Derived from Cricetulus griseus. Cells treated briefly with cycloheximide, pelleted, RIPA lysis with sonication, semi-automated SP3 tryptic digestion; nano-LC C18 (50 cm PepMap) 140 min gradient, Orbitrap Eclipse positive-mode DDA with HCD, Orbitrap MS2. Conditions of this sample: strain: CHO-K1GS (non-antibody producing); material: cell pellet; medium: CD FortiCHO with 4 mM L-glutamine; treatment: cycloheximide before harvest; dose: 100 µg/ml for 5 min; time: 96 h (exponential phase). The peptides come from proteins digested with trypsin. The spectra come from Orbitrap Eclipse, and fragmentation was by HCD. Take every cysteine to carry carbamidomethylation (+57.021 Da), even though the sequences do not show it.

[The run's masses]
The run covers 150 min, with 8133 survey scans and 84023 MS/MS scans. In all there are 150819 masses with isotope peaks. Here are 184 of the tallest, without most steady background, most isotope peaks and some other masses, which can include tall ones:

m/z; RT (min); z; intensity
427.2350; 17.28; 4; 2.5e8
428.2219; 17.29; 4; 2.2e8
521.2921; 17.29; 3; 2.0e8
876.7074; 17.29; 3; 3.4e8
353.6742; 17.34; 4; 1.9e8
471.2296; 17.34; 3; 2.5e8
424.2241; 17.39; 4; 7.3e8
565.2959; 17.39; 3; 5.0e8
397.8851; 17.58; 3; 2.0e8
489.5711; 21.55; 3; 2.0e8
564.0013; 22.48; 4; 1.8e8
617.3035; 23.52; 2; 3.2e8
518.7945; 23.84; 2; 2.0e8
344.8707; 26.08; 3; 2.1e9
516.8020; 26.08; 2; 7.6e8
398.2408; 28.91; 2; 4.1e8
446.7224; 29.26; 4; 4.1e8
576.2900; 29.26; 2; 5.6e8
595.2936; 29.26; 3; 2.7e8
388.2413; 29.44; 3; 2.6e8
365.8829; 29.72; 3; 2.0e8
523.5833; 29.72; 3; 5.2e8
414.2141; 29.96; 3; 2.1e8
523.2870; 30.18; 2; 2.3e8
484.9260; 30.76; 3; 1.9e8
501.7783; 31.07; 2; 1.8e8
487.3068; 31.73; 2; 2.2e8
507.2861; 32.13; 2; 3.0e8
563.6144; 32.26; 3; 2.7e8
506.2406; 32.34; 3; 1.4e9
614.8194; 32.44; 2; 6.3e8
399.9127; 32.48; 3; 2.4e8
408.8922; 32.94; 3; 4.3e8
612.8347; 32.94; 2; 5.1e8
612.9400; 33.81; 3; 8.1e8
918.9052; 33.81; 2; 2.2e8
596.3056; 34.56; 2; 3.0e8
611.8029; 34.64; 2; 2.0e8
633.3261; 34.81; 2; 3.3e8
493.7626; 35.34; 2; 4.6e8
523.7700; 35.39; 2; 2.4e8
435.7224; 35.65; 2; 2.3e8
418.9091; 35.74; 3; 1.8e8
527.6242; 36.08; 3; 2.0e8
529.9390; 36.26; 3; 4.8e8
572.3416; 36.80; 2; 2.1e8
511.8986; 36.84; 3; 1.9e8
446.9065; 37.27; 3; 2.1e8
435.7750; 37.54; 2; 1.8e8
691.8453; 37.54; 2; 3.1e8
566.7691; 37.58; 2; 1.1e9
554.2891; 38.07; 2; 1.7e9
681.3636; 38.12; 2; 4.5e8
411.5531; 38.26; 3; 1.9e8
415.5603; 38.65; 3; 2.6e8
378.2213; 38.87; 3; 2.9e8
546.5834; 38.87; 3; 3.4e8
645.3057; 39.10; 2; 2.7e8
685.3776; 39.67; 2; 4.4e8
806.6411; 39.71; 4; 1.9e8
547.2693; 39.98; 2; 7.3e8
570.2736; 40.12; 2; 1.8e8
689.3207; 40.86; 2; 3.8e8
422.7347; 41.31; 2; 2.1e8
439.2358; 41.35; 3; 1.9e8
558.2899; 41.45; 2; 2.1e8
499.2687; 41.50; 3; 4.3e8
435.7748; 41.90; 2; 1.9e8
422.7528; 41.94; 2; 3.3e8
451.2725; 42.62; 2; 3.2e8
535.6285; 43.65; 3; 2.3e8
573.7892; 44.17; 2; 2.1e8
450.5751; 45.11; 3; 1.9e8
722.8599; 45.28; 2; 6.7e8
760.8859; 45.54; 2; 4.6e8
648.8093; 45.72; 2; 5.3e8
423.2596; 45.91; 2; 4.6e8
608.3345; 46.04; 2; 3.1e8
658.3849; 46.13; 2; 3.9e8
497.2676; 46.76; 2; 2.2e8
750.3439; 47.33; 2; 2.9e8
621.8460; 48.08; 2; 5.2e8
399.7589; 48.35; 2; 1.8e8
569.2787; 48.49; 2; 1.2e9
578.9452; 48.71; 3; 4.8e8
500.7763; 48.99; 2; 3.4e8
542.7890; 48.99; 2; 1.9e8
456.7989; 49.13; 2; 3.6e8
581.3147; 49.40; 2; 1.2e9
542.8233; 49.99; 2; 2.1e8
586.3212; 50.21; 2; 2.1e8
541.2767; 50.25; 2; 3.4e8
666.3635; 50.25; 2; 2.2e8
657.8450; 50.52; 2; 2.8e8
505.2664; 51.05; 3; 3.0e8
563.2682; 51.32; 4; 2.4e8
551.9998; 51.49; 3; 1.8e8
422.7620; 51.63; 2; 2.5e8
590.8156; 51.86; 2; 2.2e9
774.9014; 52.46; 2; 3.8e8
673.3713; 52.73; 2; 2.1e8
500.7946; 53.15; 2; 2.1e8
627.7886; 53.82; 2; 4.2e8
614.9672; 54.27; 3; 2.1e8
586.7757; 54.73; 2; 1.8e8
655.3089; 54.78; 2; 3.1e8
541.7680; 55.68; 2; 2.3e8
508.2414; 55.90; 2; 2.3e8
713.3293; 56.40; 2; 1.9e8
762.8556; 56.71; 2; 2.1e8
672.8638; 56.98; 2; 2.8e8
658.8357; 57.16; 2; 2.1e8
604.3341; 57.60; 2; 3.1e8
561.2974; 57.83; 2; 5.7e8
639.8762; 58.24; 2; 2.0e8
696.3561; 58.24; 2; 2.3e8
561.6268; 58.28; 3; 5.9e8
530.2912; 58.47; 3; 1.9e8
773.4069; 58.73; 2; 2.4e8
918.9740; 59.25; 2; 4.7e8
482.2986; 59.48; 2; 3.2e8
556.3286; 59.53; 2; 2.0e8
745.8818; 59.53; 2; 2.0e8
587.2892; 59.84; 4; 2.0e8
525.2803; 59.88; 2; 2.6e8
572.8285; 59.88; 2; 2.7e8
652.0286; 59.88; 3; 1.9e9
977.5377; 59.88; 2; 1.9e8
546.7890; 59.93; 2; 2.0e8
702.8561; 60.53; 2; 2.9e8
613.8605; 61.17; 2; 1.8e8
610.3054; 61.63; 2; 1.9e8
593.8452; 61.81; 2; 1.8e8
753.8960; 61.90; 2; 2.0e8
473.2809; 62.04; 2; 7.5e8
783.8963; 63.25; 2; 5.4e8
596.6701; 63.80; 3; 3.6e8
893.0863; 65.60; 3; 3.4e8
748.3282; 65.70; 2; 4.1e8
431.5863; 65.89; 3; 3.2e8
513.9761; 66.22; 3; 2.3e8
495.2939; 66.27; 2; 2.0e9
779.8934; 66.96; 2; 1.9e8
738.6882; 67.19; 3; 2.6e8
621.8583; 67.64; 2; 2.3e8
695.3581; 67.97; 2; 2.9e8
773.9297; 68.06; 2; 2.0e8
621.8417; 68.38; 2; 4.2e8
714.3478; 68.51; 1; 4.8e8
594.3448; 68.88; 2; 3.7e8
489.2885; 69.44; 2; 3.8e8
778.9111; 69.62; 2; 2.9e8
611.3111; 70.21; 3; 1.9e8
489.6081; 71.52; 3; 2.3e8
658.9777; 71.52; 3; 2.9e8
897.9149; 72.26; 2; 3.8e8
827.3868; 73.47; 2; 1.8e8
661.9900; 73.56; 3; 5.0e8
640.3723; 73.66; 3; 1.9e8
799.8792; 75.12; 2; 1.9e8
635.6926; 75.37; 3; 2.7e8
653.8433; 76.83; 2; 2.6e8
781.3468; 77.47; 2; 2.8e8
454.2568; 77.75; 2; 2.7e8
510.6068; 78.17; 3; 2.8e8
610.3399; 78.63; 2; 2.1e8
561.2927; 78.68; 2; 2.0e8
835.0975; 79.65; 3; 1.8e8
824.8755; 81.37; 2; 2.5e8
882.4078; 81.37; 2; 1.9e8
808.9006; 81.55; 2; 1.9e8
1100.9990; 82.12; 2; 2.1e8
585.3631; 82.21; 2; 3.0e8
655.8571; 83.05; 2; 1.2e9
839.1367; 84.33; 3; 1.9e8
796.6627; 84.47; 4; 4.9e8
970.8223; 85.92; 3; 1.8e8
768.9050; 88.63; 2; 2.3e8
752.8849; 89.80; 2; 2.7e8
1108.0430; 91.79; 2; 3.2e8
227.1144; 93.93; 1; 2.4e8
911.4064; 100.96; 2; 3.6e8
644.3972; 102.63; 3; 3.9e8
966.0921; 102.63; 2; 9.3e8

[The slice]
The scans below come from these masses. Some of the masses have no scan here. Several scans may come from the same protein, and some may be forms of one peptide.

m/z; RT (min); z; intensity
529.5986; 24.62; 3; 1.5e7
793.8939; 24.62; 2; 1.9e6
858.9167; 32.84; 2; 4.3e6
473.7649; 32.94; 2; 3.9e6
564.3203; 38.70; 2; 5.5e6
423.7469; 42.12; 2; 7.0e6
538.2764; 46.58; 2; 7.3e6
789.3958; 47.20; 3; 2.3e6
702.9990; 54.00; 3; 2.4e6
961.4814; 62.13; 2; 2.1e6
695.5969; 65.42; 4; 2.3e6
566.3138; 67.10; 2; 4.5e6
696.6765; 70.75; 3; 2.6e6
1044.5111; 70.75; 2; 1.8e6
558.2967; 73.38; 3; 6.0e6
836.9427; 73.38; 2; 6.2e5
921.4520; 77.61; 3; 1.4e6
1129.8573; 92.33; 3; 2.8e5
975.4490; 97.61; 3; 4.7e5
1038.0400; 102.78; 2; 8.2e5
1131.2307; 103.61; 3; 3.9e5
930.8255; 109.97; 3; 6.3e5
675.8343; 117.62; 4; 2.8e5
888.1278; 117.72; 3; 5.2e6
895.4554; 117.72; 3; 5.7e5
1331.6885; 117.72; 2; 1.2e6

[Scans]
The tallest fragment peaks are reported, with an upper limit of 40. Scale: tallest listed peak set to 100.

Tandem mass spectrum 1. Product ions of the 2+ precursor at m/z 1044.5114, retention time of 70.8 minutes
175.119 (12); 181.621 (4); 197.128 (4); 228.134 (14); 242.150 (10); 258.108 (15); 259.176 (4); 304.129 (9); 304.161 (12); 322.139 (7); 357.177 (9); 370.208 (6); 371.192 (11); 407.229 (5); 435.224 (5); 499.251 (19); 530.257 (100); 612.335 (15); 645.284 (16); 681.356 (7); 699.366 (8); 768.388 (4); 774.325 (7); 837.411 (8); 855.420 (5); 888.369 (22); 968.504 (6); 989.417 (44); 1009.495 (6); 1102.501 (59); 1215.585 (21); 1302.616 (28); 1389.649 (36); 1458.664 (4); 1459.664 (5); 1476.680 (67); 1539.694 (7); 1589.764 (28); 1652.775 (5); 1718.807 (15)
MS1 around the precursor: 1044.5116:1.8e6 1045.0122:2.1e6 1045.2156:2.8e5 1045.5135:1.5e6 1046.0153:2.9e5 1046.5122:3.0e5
Identified fragments: 175.119 y1; 228.134 internal-VQ; 242.150 b3; 258.108 internal-QE; 304.161 y2; 357.177 internal-VQE; 370.208 b4; 371.192 internal-QEL; 499.251 b5; 530.257 y4; 612.335 b6; 645.284 y5; 681.356 b7-H2O; 699.366 b7; 768.388 b8-H2O; 774.325 y6; 855.420 b9-H2O; 888.369 y7; 968.504 b10-H2O; 989.417 y8; 1102.501 y9; 1215.585 y10; 1302.616 y11; 1389.649 y12; 1458.664 y13-H2O; 1459.664 y13-NH3; 1476.680 y13; 1589.764 y14; 1718.807 y15
Best match: AAVQELSSSILTNEDPEER (almost certain)

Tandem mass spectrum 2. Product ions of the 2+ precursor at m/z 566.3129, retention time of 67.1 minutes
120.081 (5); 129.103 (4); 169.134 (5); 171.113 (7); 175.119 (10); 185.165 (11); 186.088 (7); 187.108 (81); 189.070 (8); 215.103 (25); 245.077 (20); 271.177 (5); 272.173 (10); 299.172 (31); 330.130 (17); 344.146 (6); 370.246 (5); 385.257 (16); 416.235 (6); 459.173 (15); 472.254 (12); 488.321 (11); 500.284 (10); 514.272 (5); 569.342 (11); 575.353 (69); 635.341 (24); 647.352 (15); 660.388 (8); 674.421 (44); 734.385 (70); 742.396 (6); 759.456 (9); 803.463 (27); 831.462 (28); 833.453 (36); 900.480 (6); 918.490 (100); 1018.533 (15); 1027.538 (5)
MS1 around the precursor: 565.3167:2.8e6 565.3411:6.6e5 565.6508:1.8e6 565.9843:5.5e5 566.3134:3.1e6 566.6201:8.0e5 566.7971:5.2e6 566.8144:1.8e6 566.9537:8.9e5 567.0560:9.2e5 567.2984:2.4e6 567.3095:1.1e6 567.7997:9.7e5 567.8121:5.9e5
Identified fragments: 120.081 Imm-F; 171.113 b2; 175.119 y1; 271.177 a3; 272.173 y2; 299.172 b3; 385.257 y3; 472.254 y8-H2O++; 500.284 y4; 647.352 y5; 734.385 y6; 833.453 y7; 1018.533 y9
Best match: LGQVSFDLPR (almost certain)
Probably mixed in: DVDEVSSLIR (2+), giving 215.103 b2; 330.130 b3; 459.173 b4; 488.321 y4; 575.353 y5; 674.421 y6; 803.463 y7; 918.490 y8

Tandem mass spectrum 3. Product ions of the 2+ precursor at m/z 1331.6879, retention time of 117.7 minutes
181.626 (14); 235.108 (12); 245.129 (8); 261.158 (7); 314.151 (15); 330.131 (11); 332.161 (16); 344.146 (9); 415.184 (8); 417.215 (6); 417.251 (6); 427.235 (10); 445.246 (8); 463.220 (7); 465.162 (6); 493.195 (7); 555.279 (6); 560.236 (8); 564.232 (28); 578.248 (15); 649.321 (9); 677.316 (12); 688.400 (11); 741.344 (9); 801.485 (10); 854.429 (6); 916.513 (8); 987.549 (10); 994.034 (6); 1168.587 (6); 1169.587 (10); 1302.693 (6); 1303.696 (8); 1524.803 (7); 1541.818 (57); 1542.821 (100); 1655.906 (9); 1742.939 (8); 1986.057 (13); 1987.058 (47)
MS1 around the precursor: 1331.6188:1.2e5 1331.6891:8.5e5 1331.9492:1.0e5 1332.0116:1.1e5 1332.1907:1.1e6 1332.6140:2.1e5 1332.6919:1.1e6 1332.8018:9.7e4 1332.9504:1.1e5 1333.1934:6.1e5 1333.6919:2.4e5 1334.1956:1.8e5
Identified fragments: 235.108 b2; 261.158 y2; 314.151 internal-PFS-H2O; 330.131 internal-DDV; 332.161 internal-PFS; 344.146 internal-IDD; 415.184 internal-AIDD; 445.246 internal-PFSI; 463.220 b4; 555.279 internal-PAASEV; 560.236 b5-H2O; 578.248 b5; 649.321 a6; 677.316 b6; 688.400 y6; 801.485 y7; 916.513 y8; 987.549 y9; 1302.693 y12; 1303.696 y12 M+1; 1524.803 y15-NH3; 1541.818 y15; 1542.821 y15 M+1; 1986.057 y19
Best match: YAIDDVPFSIPAASEVADLSNIINK (highly likely)

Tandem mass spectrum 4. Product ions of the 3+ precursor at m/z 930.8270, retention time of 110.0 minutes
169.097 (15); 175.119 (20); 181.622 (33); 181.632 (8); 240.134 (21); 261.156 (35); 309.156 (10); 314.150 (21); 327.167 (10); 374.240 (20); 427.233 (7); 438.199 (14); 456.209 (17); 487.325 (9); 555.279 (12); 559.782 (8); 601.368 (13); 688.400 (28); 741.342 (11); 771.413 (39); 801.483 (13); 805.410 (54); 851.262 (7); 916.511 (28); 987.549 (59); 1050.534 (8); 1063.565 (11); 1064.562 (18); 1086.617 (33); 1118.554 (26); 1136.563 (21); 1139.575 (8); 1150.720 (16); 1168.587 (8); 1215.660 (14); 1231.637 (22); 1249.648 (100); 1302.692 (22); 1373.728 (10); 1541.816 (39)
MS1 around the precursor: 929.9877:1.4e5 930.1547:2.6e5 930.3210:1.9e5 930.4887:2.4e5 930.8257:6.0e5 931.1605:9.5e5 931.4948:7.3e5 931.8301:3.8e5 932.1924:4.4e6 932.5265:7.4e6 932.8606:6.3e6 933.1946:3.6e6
Against scan 3, the neutral mass is about 128.10 Da heavier. Shared peaks include scan 3's y2, y6, y7, y8, y9, y12 and y15. Moved by the same mass: scan 3's b6 to 805.410 (b7 here).
Identified fragments: 169.097 internal-PA; 240.134 internal-PAA; 261.156 y2; 327.167 internal-PAAS; 374.240 y3; 456.209 internal-PAASE; 487.325 y4; 555.279 internal-PAASEV; 559.782 b10-H2O++; 601.368 y5; 688.400 y6; 771.413 y15++; 801.483 y7; 805.410 b7; 916.511 y8; 987.549 y9; 1086.617 y10; 1118.554 b10-H2O; 1136.563 b10; 1215.660 y11; 1231.637 b11-H2O; 1249.648 b11; 1302.692 y12; 1373.728 y13; 1541.816 y15
Best match: KYAIDDVPFSIPAASEVADLSNIINK (almost certain)

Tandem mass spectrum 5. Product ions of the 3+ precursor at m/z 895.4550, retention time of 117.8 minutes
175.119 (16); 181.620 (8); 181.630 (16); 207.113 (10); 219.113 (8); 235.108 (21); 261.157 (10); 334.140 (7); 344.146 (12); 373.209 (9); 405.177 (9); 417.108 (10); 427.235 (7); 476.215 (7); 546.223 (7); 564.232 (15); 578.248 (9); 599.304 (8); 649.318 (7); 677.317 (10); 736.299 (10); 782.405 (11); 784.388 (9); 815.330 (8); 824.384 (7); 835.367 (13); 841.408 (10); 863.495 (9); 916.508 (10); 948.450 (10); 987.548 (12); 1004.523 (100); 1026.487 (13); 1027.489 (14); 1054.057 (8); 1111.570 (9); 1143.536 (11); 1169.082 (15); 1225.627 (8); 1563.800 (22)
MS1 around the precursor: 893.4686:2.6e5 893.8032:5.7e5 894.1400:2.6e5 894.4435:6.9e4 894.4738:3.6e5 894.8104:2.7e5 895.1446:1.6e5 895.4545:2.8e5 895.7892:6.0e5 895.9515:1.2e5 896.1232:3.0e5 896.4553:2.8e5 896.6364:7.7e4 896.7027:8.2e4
Identified fragments: 207.113 a2; 235.108 b2; 261.157 y2; 344.146 internal-IDD; 578.248 b5; 649.318 a6; 677.317 b6; 782.405 y15++; 916.508 y8; 987.548 y9; 1004.523 y19++; 1054.057 y20++; 1111.570 y21++; 1169.082 y22++; 1225.627 y23++; 1563.800 y15
Best match: YAIDDVPFSIPAASEVADLSNIINK, carrying a sodium ion in place of a proton (+21.982 Da) at an undetermined site (about even)

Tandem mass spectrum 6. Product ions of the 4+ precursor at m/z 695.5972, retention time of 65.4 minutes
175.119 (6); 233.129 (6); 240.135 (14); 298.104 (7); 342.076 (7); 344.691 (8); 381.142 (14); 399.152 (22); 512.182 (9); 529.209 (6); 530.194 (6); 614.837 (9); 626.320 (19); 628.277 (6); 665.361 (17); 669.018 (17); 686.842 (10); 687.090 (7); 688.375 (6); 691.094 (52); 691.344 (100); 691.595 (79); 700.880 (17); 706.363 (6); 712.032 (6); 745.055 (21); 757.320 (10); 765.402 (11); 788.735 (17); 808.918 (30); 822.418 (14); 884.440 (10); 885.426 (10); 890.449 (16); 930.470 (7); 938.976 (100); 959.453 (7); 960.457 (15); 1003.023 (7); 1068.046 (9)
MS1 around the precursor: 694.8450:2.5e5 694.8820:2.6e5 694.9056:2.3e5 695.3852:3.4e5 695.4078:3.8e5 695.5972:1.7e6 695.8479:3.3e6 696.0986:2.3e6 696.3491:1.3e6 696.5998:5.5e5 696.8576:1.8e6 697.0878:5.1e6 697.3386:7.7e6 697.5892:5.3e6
Identified fragments: 175.119 y1; 298.104 b3-NH3; 344.691 y5++; 399.152 b4-NH3; 529.209 b5-H2O; 530.194 b5-NH3; 614.837 y10++; 626.320 y16+++; 628.277 b6-H2O; 665.361 y11++; 669.018 y17+++; 688.375 y5; 691.094 parent-H2O++++; 691.344 parent-NH3++++; 691.595 parent-NH3++++ M+1; 700.880 y12++; 712.032 y18+++; 745.055 y19+++; 757.320 b7-H2O; 765.402 y13++; 788.735 y20+++; 808.918 y14++; 822.418 y21+++; 884.440 y23+++; 890.449 y15++; 930.470 y16-NH3++; 938.976 y16++; 1003.023 y17++
Best match: QGETMVEKPYSEATAQLIDEEVRR (almost certain)

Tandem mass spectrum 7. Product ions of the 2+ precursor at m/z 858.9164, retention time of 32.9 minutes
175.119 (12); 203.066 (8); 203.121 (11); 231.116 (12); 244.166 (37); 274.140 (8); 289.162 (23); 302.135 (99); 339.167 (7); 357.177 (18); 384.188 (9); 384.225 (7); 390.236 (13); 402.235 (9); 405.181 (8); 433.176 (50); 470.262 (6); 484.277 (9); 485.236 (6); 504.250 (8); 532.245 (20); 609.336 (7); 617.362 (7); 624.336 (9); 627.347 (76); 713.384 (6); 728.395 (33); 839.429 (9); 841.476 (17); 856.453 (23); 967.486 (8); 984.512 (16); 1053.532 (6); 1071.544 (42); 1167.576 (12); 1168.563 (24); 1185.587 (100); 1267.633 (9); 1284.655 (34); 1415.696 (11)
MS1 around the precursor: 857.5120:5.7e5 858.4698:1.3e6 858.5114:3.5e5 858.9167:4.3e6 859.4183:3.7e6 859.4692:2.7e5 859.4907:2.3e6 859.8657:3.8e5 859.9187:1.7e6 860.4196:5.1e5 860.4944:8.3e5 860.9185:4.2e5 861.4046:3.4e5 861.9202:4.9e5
Identified fragments: 203.066 b2; 203.121 internal-VM-CO; 231.116 internal-VM; 244.166 y2; 274.140 a3; 302.135 b3; 384.188 internal-TPQG; 384.225 y4-H2O; 402.235 y4; 405.181 a4; 433.176 b4; 504.250 a5; 532.245 b5; 609.336 y6-H2O; 627.347 y6; 728.395 y7; 839.429 y8-NH3; 856.453 y8; 967.486 y9-NH3; 984.512 y9; 1053.532 y10-H2O; 1071.544 y10; 1167.576 y11-H2O; 1168.563 y11-NH3; 1185.587 y11; 1267.633 y12-NH3; 1284.655 y12; 1415.696 y13
Best match: SDVMVNSQQTPQGTPK (almost certain)

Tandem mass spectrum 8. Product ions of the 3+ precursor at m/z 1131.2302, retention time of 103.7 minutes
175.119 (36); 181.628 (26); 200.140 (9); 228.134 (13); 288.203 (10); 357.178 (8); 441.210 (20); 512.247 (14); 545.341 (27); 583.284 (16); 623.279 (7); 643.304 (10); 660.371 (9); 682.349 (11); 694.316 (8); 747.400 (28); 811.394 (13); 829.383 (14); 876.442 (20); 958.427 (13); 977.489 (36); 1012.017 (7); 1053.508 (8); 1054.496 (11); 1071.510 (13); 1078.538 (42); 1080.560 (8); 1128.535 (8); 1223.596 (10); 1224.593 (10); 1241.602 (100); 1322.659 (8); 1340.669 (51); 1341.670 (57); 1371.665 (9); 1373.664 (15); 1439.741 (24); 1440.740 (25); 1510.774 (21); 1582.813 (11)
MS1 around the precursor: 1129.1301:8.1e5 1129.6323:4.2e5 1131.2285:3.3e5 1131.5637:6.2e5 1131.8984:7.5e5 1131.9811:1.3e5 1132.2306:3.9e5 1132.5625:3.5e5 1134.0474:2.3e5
Identified fragments: 175.119 y1; 200.140 a2; 228.134 b2; 288.203 y2; 357.178 b3; 441.210 internal-PTNQ; 512.247 internal-PTNQA; 545.341 y5; 583.284 internal-PTNQAA; 643.304 b6; 660.371 y6; 747.400 y7; 829.383 b7; 876.442 y8; 958.427 b8; 977.489 y9; 1053.508 b9-H2O; 1071.510 b9; 1078.538 y10; 1128.535 b10; 1223.596 b11-H2O; 1224.593 b11-NH3; 1322.659 y12-H2O; 1340.669 y12; 1341.670 y12 M+1; 1439.741 y13; 1440.740 y13 M+1; 1510.774 y14
Best match: NLESAQWELGIEPTNQAAVVYTTESDGSLLR (almost certain)

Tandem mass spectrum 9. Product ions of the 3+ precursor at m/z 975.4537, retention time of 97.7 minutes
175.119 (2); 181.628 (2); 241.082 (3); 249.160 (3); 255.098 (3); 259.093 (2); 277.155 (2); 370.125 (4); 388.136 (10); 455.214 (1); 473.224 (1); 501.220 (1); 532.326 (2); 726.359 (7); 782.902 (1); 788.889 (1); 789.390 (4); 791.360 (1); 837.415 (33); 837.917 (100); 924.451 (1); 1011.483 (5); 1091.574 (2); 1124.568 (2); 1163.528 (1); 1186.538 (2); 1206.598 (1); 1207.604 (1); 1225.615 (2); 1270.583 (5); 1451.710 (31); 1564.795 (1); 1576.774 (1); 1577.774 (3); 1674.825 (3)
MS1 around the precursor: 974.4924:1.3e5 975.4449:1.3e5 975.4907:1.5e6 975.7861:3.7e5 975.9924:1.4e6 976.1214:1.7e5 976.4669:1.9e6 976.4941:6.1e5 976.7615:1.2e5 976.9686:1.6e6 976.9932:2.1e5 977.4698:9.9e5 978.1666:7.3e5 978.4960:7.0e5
Identified fragments: 175.119 y1; 255.098 b2-H2O
Best match: [Acetyl]-TEIPAPLSYFQNAQMSEDSHSSSTVR (about even)

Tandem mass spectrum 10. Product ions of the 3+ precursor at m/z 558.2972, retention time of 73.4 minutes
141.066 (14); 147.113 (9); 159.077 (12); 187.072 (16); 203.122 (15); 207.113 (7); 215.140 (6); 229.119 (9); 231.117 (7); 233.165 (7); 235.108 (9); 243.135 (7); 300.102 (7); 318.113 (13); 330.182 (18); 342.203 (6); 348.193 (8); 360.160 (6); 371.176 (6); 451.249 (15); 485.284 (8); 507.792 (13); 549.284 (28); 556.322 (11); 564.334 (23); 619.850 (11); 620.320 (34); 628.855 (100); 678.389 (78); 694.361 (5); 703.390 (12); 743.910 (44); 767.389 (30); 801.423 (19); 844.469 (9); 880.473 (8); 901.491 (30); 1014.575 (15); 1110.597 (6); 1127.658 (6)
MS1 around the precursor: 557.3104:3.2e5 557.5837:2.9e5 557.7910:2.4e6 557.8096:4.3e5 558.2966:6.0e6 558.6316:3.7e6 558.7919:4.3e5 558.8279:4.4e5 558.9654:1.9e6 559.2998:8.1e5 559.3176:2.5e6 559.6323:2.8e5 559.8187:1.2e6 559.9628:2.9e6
Identified fragments: 147.113 y1; 159.077 a2; 187.072 b2; 203.122 internal-MV-CO; 215.140 internal-EL-CO; 229.119 internal-VE; 231.117 internal-MV; 243.135 internal-EL; 300.102 b3-H2O; 318.113 b3; 342.203 internal-VEL; 360.160 internal-MVE; 451.249 y8++; 507.792 y9++; 564.334 y10++; 619.850 y11-H2O++; 628.855 y11++; 678.389 y12++; 743.910 y13++; 801.423 y14++; 844.469 y7; 901.491 y8; 1014.575 y9; 1127.658 y10
Best match: ADMVELLGPRPFAEK (almost certain)
Probably mixed in: FSLFAGGM[Oxidation]LR (2+), giving 235.108 b2; 348.193 b3; 549.284 y5; 620.320 y6; 767.389 y7; 880.473 y8

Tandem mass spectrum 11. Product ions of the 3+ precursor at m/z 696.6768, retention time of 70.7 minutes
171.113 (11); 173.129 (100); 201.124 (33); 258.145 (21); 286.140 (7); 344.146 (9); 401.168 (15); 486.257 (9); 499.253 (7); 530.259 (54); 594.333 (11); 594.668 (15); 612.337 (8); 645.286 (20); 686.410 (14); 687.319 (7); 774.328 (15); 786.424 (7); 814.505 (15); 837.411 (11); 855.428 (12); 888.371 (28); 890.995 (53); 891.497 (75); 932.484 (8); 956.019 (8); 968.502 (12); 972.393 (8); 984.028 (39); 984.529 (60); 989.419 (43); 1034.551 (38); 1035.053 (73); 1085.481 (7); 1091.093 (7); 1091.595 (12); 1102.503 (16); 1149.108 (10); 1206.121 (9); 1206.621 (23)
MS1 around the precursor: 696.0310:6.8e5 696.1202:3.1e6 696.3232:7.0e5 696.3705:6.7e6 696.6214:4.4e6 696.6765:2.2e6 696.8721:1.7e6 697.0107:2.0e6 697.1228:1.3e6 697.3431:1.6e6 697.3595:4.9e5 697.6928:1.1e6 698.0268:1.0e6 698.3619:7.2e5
The same neutral mass as scan 1, at another charge and at about the same time. Shared peaks include that scan's b5, b6, y4, y5, y6, y7, y8 and y9.
Identified fragments: 499.253 b5; 530.259 y4; 612.337 b6; 645.286 y5; 774.328 y6; 855.428 b9-H2O; 888.371 y7; 968.502 b10-H2O; 972.393 y8-NH3; 989.419 y8; 1085.481 y9-NH3; 1102.503 y9
Best match: AAVQELSSSILTNEDPEER (highly likely)
Probably mixed in: TVGIDDLTGEPLIQREDDKPETVIK (4+), giving 201.124 b2; 258.145 b3; 486.257 b5; 686.410 y6; 814.505 y7

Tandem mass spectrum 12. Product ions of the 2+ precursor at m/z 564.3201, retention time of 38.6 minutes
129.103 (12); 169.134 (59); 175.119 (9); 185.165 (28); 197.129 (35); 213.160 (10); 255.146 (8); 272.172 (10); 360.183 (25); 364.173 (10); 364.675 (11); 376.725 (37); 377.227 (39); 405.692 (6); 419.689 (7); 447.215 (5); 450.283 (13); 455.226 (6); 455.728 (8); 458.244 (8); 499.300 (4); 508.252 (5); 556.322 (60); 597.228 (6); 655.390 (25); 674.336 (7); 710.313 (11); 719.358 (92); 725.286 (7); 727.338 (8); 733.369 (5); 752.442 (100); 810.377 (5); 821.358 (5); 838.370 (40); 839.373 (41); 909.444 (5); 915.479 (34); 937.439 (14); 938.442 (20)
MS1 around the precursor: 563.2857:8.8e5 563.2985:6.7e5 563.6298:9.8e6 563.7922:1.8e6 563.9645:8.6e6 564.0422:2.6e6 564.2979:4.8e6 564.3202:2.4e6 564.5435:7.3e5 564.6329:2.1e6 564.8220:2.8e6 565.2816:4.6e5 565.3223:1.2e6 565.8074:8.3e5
Identified fragments: 129.103 y1-H2O; 185.165 a2; 213.160 b2; 360.183 y7++; 458.244 y9++; 719.358 y7; 915.479 y9
Best match: VIPVPGTTSEK (about even)
Probably mixed in: IQEHSDQVPVGNIPR (3+), giving 175.119 y1; 272.172 y2; 499.300 y4; 508.252 b4; 556.322 y5; 655.390 y6; 710.313 b6; 752.442 y7; 838.370 b7; 937.439 b8

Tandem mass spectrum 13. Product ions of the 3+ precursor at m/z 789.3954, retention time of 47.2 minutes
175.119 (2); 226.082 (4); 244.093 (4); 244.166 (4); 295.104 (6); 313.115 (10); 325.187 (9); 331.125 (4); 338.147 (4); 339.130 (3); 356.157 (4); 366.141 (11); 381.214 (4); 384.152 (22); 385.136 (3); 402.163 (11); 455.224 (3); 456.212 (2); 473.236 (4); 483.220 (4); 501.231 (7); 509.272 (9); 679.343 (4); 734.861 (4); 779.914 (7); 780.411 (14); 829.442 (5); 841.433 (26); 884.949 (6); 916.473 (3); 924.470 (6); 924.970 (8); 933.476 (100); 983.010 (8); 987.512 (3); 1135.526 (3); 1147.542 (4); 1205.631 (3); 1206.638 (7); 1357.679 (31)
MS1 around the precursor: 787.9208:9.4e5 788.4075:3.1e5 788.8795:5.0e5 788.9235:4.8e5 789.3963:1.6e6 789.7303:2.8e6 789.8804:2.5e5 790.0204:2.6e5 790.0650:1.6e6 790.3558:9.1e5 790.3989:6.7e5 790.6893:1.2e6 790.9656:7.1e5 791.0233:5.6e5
Identified fragments: 226.082 b2-H2O; 244.093 b2; 313.115 b3-H2O; 325.187 internal-PVQ; 331.125 b3; 381.214 internal-VPSP; 384.152 b4-H2O; 385.136 b4-NH3; 402.163 b4; 473.236 a5; 483.220 b5-H2O; 501.231 b5; 509.272 internal-PSPVQ; 679.343 y12++; 734.861 y13-NH3++; 829.442 y7; 841.433 y15++; 884.949 y16++; 916.473 y8; 924.470 y17-H2O++; 924.970 y17-NH3++; 933.476 y17++; 983.010 y18++; 987.512 y9; 1147.542 y10; 1357.679 y12
Best match: ENSAVPSPVQPLCASPAKEEQK (almost certain)

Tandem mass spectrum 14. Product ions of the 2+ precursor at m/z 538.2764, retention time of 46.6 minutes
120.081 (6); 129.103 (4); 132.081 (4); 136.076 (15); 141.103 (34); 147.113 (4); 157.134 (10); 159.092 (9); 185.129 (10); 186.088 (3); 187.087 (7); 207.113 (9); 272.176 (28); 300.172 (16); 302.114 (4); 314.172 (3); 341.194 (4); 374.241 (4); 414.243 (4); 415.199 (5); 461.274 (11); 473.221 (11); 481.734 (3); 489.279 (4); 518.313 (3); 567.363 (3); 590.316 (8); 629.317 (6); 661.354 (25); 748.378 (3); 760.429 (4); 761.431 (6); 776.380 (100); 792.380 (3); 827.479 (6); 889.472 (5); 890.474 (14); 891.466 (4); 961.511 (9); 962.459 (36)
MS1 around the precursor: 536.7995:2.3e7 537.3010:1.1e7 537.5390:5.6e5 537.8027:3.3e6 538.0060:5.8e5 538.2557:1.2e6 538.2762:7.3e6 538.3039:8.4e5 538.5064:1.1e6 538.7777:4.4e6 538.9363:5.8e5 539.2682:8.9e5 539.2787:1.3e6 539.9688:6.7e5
Identified fragments: 129.103 y1-H2O; 147.113 y1; 159.092 Imm-W; 272.176 a2; 300.172 b2; 302.114 internal-WD; 374.241 y4; 415.199 b3; 461.274 y5; 473.221 y9-NH3++; 481.734 y9++; 590.316 y6; 661.354 y7; 776.380 y8; 962.459 y9
Best match: IWDAESGGLK (almost certain)

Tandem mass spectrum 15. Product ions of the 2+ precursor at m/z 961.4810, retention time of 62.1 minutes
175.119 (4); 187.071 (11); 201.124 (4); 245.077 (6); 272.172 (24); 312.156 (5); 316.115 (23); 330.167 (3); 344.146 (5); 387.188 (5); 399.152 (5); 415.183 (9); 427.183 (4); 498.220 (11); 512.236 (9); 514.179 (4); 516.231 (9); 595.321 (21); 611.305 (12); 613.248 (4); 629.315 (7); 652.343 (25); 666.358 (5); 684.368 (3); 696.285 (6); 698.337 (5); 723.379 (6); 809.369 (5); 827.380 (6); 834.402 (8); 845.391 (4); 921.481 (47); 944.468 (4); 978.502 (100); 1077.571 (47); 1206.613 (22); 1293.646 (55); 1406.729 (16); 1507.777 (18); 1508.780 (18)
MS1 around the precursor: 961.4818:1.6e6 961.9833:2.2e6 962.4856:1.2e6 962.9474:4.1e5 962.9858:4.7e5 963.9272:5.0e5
Identified fragments: 175.119 y1; 187.071 b2; 201.124 internal-VT; 245.077 internal-DE; 272.172 y2; 312.156 internal-EVT-H2O; 316.115 b3; 330.167 internal-EVT; 344.146 internal-DEV; 387.188 a4; 415.183 b4; 498.220 b5-H2O; 516.231 b5; 595.321 y5; 611.305 b6-H2O; 629.315 b6; 652.343 y6; 698.337 b7-H2O; 723.379 y7; 827.380 b8-H2O; 845.391 b8; 921.481 y9; 978.502 y10; 1077.571 y11; 1206.613 y12; 1293.646 y13; 1406.729 y14; 1507.777 y15; 1508.780 y15 M+1
Best match: ADEVTLSEVGPTAGPPEPR (almost certain)

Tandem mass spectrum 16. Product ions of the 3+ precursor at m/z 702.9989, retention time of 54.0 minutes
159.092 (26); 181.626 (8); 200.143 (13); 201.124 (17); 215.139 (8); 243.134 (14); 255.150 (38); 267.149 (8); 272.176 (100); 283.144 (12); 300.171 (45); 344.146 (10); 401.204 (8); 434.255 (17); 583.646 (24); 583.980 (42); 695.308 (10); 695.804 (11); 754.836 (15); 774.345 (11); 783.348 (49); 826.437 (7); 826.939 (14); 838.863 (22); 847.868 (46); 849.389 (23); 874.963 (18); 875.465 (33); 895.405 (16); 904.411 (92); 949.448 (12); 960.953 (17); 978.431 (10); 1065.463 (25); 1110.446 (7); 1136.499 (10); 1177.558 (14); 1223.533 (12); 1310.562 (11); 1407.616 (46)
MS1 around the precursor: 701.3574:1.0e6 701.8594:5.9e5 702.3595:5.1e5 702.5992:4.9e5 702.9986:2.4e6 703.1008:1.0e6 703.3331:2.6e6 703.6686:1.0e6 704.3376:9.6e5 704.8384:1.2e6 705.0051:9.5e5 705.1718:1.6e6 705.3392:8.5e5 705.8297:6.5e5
Identified fragments: 159.092 Imm-W; 215.139 internal-LE-CO; 243.134 internal-LE; 272.176 a2; 300.171 b2; 401.204 internal-LEGT; 434.255 y3; 695.308 y13-H2O++; 695.804 y13-NH3++; 754.836 y14++; 783.348 y15++; 838.863 y16-H2O++; 847.868 y16++; 849.389 y7; 895.405 y17-H2O++; 904.411 y17++; 960.953 y18++; 978.431 y8; 1065.463 y9; 1136.499 y10; 1223.533 y11; 1310.562 y12; 1407.616 y13
Best match: WLLEGTPSSASEGNEDMRK (almost certain)

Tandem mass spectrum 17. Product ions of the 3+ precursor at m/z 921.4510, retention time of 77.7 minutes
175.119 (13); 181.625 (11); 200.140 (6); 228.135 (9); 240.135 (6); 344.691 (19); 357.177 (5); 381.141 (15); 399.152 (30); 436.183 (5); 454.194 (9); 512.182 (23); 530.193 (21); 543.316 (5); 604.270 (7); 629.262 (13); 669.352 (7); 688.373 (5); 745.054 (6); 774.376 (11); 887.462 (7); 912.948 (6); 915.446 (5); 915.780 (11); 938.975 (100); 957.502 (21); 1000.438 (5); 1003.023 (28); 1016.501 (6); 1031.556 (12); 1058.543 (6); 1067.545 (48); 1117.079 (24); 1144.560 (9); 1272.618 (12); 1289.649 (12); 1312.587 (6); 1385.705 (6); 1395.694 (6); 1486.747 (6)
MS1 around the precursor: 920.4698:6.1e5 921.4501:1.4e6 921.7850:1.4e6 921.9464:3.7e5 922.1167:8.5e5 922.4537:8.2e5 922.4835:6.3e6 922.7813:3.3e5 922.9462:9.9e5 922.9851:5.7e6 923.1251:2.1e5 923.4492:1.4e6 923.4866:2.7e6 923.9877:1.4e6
Compared with scan 6, the neutral mass is about 17.03 Da lighter. Recurring here: that scan's y1, y5, y5++, y16++ and y17++.
Identified fragments: 175.119 y1; 344.691 y5++; 381.141 b4-H2O; 399.152 b4; 512.182 b5-H2O; 530.193 b5; 629.262 b6; 688.373 y5; 915.446 parent-H2O+++; 915.780 parent-NH3+++; 938.975 y16++; 1003.023 y17++; 1058.543 y18-H2O++; 1067.545 y18++; 1117.079 y19++
Best match: [Gln->pyro-Glu]-QGETMVEKPYSEATAQLIDEEVRR (highly likely)

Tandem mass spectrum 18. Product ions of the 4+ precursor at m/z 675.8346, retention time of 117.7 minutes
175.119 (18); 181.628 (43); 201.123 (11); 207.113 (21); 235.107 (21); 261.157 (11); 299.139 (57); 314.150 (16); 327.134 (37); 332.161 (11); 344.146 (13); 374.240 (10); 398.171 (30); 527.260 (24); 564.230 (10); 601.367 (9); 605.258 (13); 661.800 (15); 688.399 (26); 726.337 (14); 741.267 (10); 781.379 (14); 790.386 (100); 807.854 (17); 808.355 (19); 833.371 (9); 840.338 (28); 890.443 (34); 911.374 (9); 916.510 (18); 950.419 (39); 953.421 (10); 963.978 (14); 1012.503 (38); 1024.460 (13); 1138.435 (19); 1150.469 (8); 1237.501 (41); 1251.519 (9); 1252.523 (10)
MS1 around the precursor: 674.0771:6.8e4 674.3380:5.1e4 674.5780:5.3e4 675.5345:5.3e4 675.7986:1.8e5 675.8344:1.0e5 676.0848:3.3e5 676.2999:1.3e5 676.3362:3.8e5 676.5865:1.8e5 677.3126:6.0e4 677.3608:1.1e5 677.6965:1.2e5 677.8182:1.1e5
Identified fragments: 207.113 a2; 235.107 b2; 261.157 y2; 314.150 internal-PFS-H2O; 332.161 internal-PFS; 344.146 internal-IDD; 374.240 y3; 601.367 y5; 688.399 y6; 781.379 y15-H2O++; 790.386 y15++; 890.443 y17++; 916.510 y8; 963.978 y18++; 1012.503 y19++
Best match: YAIDDVPFSIPAASEVADLSNIINK and a calcium ion in place of two protons (+37.947 Da), position not fixed by the fragments (about even)

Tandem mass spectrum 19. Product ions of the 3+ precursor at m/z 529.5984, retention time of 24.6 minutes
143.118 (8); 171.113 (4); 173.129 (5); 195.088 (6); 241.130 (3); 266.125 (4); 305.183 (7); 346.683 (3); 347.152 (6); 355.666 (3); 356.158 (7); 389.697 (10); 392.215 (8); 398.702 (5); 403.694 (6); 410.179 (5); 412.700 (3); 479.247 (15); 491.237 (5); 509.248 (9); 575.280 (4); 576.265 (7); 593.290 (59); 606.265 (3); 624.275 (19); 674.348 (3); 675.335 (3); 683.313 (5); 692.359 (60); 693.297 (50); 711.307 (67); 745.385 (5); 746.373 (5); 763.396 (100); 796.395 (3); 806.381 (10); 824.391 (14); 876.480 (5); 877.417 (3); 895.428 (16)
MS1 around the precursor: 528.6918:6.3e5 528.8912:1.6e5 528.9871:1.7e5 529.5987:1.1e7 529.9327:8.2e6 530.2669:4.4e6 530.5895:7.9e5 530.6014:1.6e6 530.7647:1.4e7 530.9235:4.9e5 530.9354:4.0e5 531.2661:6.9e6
Identified fragments: 143.118 internal-AV-CO; 171.113 internal-AV; 195.088 b2; 266.125 b3; 305.183 y3; 346.683 y7++; 347.152 b8-H2O++; 356.158 b8++; 392.215 y4; 403.694 b9-H2O++; 410.179 b5; 412.700 b9++; 479.247 y5; 491.237 b6-H2O; 509.248 b6; 575.280 y6-H2O; 576.265 y6-NH3; 593.290 y6; 606.265 b7-H2O; 624.275 b7; 674.348 y7-H2O; 675.335 y7-NH3; 683.313 a8; 692.359 y7; 693.297 b8-H2O; 711.307 b8; 745.385 y8-H2O; 746.373 y8-NH3; 763.396 y8; 796.395 a9; 806.381 b9-H2O; 824.391 b9; 876.480 y9; 877.417 b10-H2O; 895.428 b10
Best match: GHAGSVDSIAVNSSGTK (almost certain)

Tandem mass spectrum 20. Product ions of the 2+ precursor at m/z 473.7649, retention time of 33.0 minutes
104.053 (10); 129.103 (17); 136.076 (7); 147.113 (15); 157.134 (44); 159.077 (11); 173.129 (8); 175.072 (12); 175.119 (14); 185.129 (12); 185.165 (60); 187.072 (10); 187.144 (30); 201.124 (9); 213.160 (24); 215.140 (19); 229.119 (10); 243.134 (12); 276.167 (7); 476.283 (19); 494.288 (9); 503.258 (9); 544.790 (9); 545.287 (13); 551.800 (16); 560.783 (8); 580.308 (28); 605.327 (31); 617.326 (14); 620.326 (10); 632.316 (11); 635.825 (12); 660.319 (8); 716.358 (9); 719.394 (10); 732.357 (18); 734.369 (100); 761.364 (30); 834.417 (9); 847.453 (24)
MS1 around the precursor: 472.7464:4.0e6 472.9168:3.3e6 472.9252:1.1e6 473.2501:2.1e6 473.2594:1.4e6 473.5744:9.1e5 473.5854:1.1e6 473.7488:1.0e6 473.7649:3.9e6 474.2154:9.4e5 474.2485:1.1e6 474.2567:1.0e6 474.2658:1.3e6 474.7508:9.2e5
Identified fragments: 175.119 y1; 185.165 a2; 213.160 b2; 276.167 y2; 476.283 y4; 605.327 y5; 716.358 y6-H2O; 734.369 y6; 847.453 y7
Best match: VLEESITR (almost certain)

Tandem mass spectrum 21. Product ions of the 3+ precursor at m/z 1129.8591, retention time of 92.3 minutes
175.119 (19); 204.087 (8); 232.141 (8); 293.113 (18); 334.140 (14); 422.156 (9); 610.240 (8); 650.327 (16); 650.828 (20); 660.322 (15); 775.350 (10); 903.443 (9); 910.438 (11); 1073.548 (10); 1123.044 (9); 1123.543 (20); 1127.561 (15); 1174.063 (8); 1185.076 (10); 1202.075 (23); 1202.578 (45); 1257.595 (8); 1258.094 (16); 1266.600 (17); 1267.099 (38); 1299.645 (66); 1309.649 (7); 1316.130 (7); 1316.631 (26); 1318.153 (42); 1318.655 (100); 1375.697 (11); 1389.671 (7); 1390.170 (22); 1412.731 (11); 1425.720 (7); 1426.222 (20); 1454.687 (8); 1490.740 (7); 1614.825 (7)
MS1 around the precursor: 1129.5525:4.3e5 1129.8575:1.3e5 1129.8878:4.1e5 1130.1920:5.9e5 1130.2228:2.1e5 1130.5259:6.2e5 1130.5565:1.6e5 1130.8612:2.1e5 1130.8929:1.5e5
Identified fragments: 175.119 y1; 232.141 y2; 293.113 internal-YE; 334.140 b3-H2O; 422.156 internal-YEE; 610.240 b5; 650.327 y11++; 650.828 y11++ M+1; 660.322 y5; 775.350 y6; 903.443 y7; 1073.548 y9; 1123.044 y20++; 1123.543 y20++ M+1; 1202.075 y22++; 1202.578 y22++ M+1; 1257.595 y23-H2O++; 1258.094 y23-NH3++; 1266.600 y23++; 1267.099 y23++ M+1; 1299.645 y11; 1316.130 y24++; 1389.671 y25++; 1390.170 y25++ M+1; 1412.731 y12; 1614.825 y14
Best match: STYEEFVEGTGSLEEDTTLPEGLKDWNQGR (almost certain)

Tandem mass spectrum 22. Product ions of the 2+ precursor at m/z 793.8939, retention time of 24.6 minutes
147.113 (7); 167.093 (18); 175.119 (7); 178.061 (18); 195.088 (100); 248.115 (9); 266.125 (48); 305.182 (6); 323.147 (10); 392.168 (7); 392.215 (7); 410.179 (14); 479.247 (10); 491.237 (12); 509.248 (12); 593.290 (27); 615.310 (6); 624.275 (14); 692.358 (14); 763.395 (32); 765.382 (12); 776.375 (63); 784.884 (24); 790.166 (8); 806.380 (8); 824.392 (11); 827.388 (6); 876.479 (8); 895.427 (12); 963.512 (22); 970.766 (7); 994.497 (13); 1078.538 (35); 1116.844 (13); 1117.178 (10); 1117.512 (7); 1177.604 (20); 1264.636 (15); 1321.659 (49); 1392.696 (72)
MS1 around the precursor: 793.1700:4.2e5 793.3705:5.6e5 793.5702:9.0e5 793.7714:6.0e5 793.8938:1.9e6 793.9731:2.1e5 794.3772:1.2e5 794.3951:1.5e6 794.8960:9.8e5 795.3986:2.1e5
Same neutral mass as scan 19, in a different charge state and at about the same time. Recurring here: scan 19's b10, y3, y4, y5, y6, y7, y8 and y9.
Identified fragments: 147.113 y1; 167.093 a2; 195.088 b2; 248.115 b3-H2O; 266.125 b3; 305.182 y3; 323.147 b4; 392.168 b5-H2O; 392.215 y4; 410.179 b5; 479.247 y5; 491.237 b6-H2O; 509.248 b6; 593.290 y6; 624.275 b7; 692.358 y7; 763.395 y8; 765.382 y16++; 784.884 parent-H2O++; 806.380 b9-H2O; 824.392 b9; 876.479 y9; 895.427 b10; 963.512 y10; 994.497 b11; 1078.538 y11; 1177.604 y12; 1264.636 y13; 1321.659 y14; 1392.696 y15
Best match: GHAGSVDSIAVNSSGTK (almost certain)

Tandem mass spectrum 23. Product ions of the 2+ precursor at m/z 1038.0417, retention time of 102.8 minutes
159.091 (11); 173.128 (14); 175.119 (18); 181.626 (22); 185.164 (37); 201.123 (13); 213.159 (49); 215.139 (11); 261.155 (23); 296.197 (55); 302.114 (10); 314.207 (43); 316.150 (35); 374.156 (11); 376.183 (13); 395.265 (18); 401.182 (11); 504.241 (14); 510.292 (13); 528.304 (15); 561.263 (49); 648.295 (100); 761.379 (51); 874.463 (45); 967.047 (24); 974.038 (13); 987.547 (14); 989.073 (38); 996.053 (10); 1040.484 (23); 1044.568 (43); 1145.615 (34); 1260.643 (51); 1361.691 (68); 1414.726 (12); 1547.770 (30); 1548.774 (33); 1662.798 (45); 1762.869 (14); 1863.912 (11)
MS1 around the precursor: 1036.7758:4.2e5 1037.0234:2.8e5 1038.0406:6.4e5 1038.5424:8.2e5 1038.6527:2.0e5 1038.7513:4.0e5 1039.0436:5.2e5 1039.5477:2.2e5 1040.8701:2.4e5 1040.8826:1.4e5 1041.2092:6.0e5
Identified fragments: 159.091 Imm-W; 173.128 internal-TV-CO; 185.164 a2; 201.123 internal-TV; 213.159 b2; 215.139 internal-LT; 261.155 y2; 296.197 b3-H2O; 302.114 internal-DW; 314.207 b3; 316.150 internal-TVD; 376.183 y3; 395.265 b4-H2O; 401.182 internal-VDW; 504.241 y5; 510.292 b5-H2O; 528.304 b5; 561.263 y6; 648.295 y7; 761.379 y8; 874.463 y9; 987.547 y10; 1044.568 y11; 1145.615 y12; 1260.643 y13; 1361.691 y14; 1547.770 y15; 1548.774 y15 M+1; 1662.798 y16
Best match: VLTVDWTDTGLLLSGGADNK (almost certain)

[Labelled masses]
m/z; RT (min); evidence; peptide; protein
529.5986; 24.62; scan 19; GHAGSVDSIAVNSSGTK; Wdr12
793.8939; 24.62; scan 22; GHAGSVDSIAVNSSGTK; Wdr12
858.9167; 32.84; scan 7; SDVMVNSQQTPQGTPK; Palm
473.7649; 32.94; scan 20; VLEESITR; Palm
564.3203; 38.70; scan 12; VIPVPGTTSEK (uncertain); AFG3-like protein 1 (G3GRP9), if the peptide is right
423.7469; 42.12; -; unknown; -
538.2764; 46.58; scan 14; IWDAESGGLK; Wdr12
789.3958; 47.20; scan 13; ENSAVPSPVQPLCASPAKEEQK; Palm
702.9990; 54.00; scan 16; WLLEGTPSSASEGNEDMRK; Palm
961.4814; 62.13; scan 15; ADEVTLSEVGPTAGPPEPR; Palm
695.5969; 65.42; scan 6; QGETMVEKPYSEATAQLIDEEVRR; AFG3-like protein 1 (G3GRP9)
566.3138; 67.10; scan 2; LGQVSFDLPR; AFG3-like protein 1 (G3GRP9)
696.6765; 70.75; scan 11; AAVQELSSSILTNEDPEER; Psen1
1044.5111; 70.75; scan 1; AAVQELSSSILTNEDPEER; Psen1
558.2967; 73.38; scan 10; ADMVELLGPRPFAEK; AFG3-like protein 1 (G3GRP9)
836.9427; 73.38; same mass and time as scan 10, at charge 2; ADMVELLGPRPFAEK; AFG3-like protein 1 (G3GRP9)
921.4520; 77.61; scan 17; [Gln->pyro-Glu]-QGETMVEKPYSEATAQLIDEEVRR; AFG3-like protein 1 (G3GRP9)
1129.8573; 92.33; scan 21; STYEEFVEGTGSLEEDTTLPEGLKDWNQGR; AFG3-like protein 1 (G3GRP9)
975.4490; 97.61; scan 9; [Acetyl]-TEIPAPLSYFQNAQMSEDSHSSSTVR (only a guess); Psen1, if the peptide is right
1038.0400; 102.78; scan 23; VLTVDWTDTGLLLSGGADNK; Wdr12
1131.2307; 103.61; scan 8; NLESAQWELGIEPTNQAAVVYTTESDGSLLR; AFG3-like protein 1 (G3GRP9)
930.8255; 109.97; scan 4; KYAIDDVPFSIPAASEVADLSNIINK; Wdr12
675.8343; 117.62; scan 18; YAIDDVPFSIPAASEVADLSNIINK and a calcium ion in place of two protons (+37.947 Da), position not fixed by the fragments (only a guess); Wdr12, if the peptide is right
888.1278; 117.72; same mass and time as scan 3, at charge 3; YAIDDVPFSIPAASEVADLSNIINK; Wdr12
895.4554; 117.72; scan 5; YAIDDVPFSIPAASEVADLSNIINK, carrying a sodium ion in place of a proton (+21.982 Da) at an undetermined site (only a guess); Wdr12, if the peptide is right
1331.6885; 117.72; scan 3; YAIDDVPFSIPAASEVADLSNIINK; Wdr12

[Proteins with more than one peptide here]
- Scans 2, 6, 8, 10, 17 and 21: 5 peptides of AFG3-like protein 1 (LOC100758986, G3GRP9). These scans cover residues 218-248, 662-695 and 731-775 of its 789 residues. Scan 12 may belong here too.
- Scans 3, 4, 14, 19, 22 and 23: 5 peptides of Ribosome biogenesis protein WDR12 (Wdr12, G3GYV4). These scans cover residues 14-39, 187-203, 282-291 and 389-408 of its 423 residues. Scans 5 and 18 may belong here too.
- Scans 7, 13, 15, 16 and 20: 5 peptides of Paralemmin-1 (Palm, A0A8C2LLV4). These scans cover residues 54-72, 83-90, 110-147 and 239-257 of its 384 residues.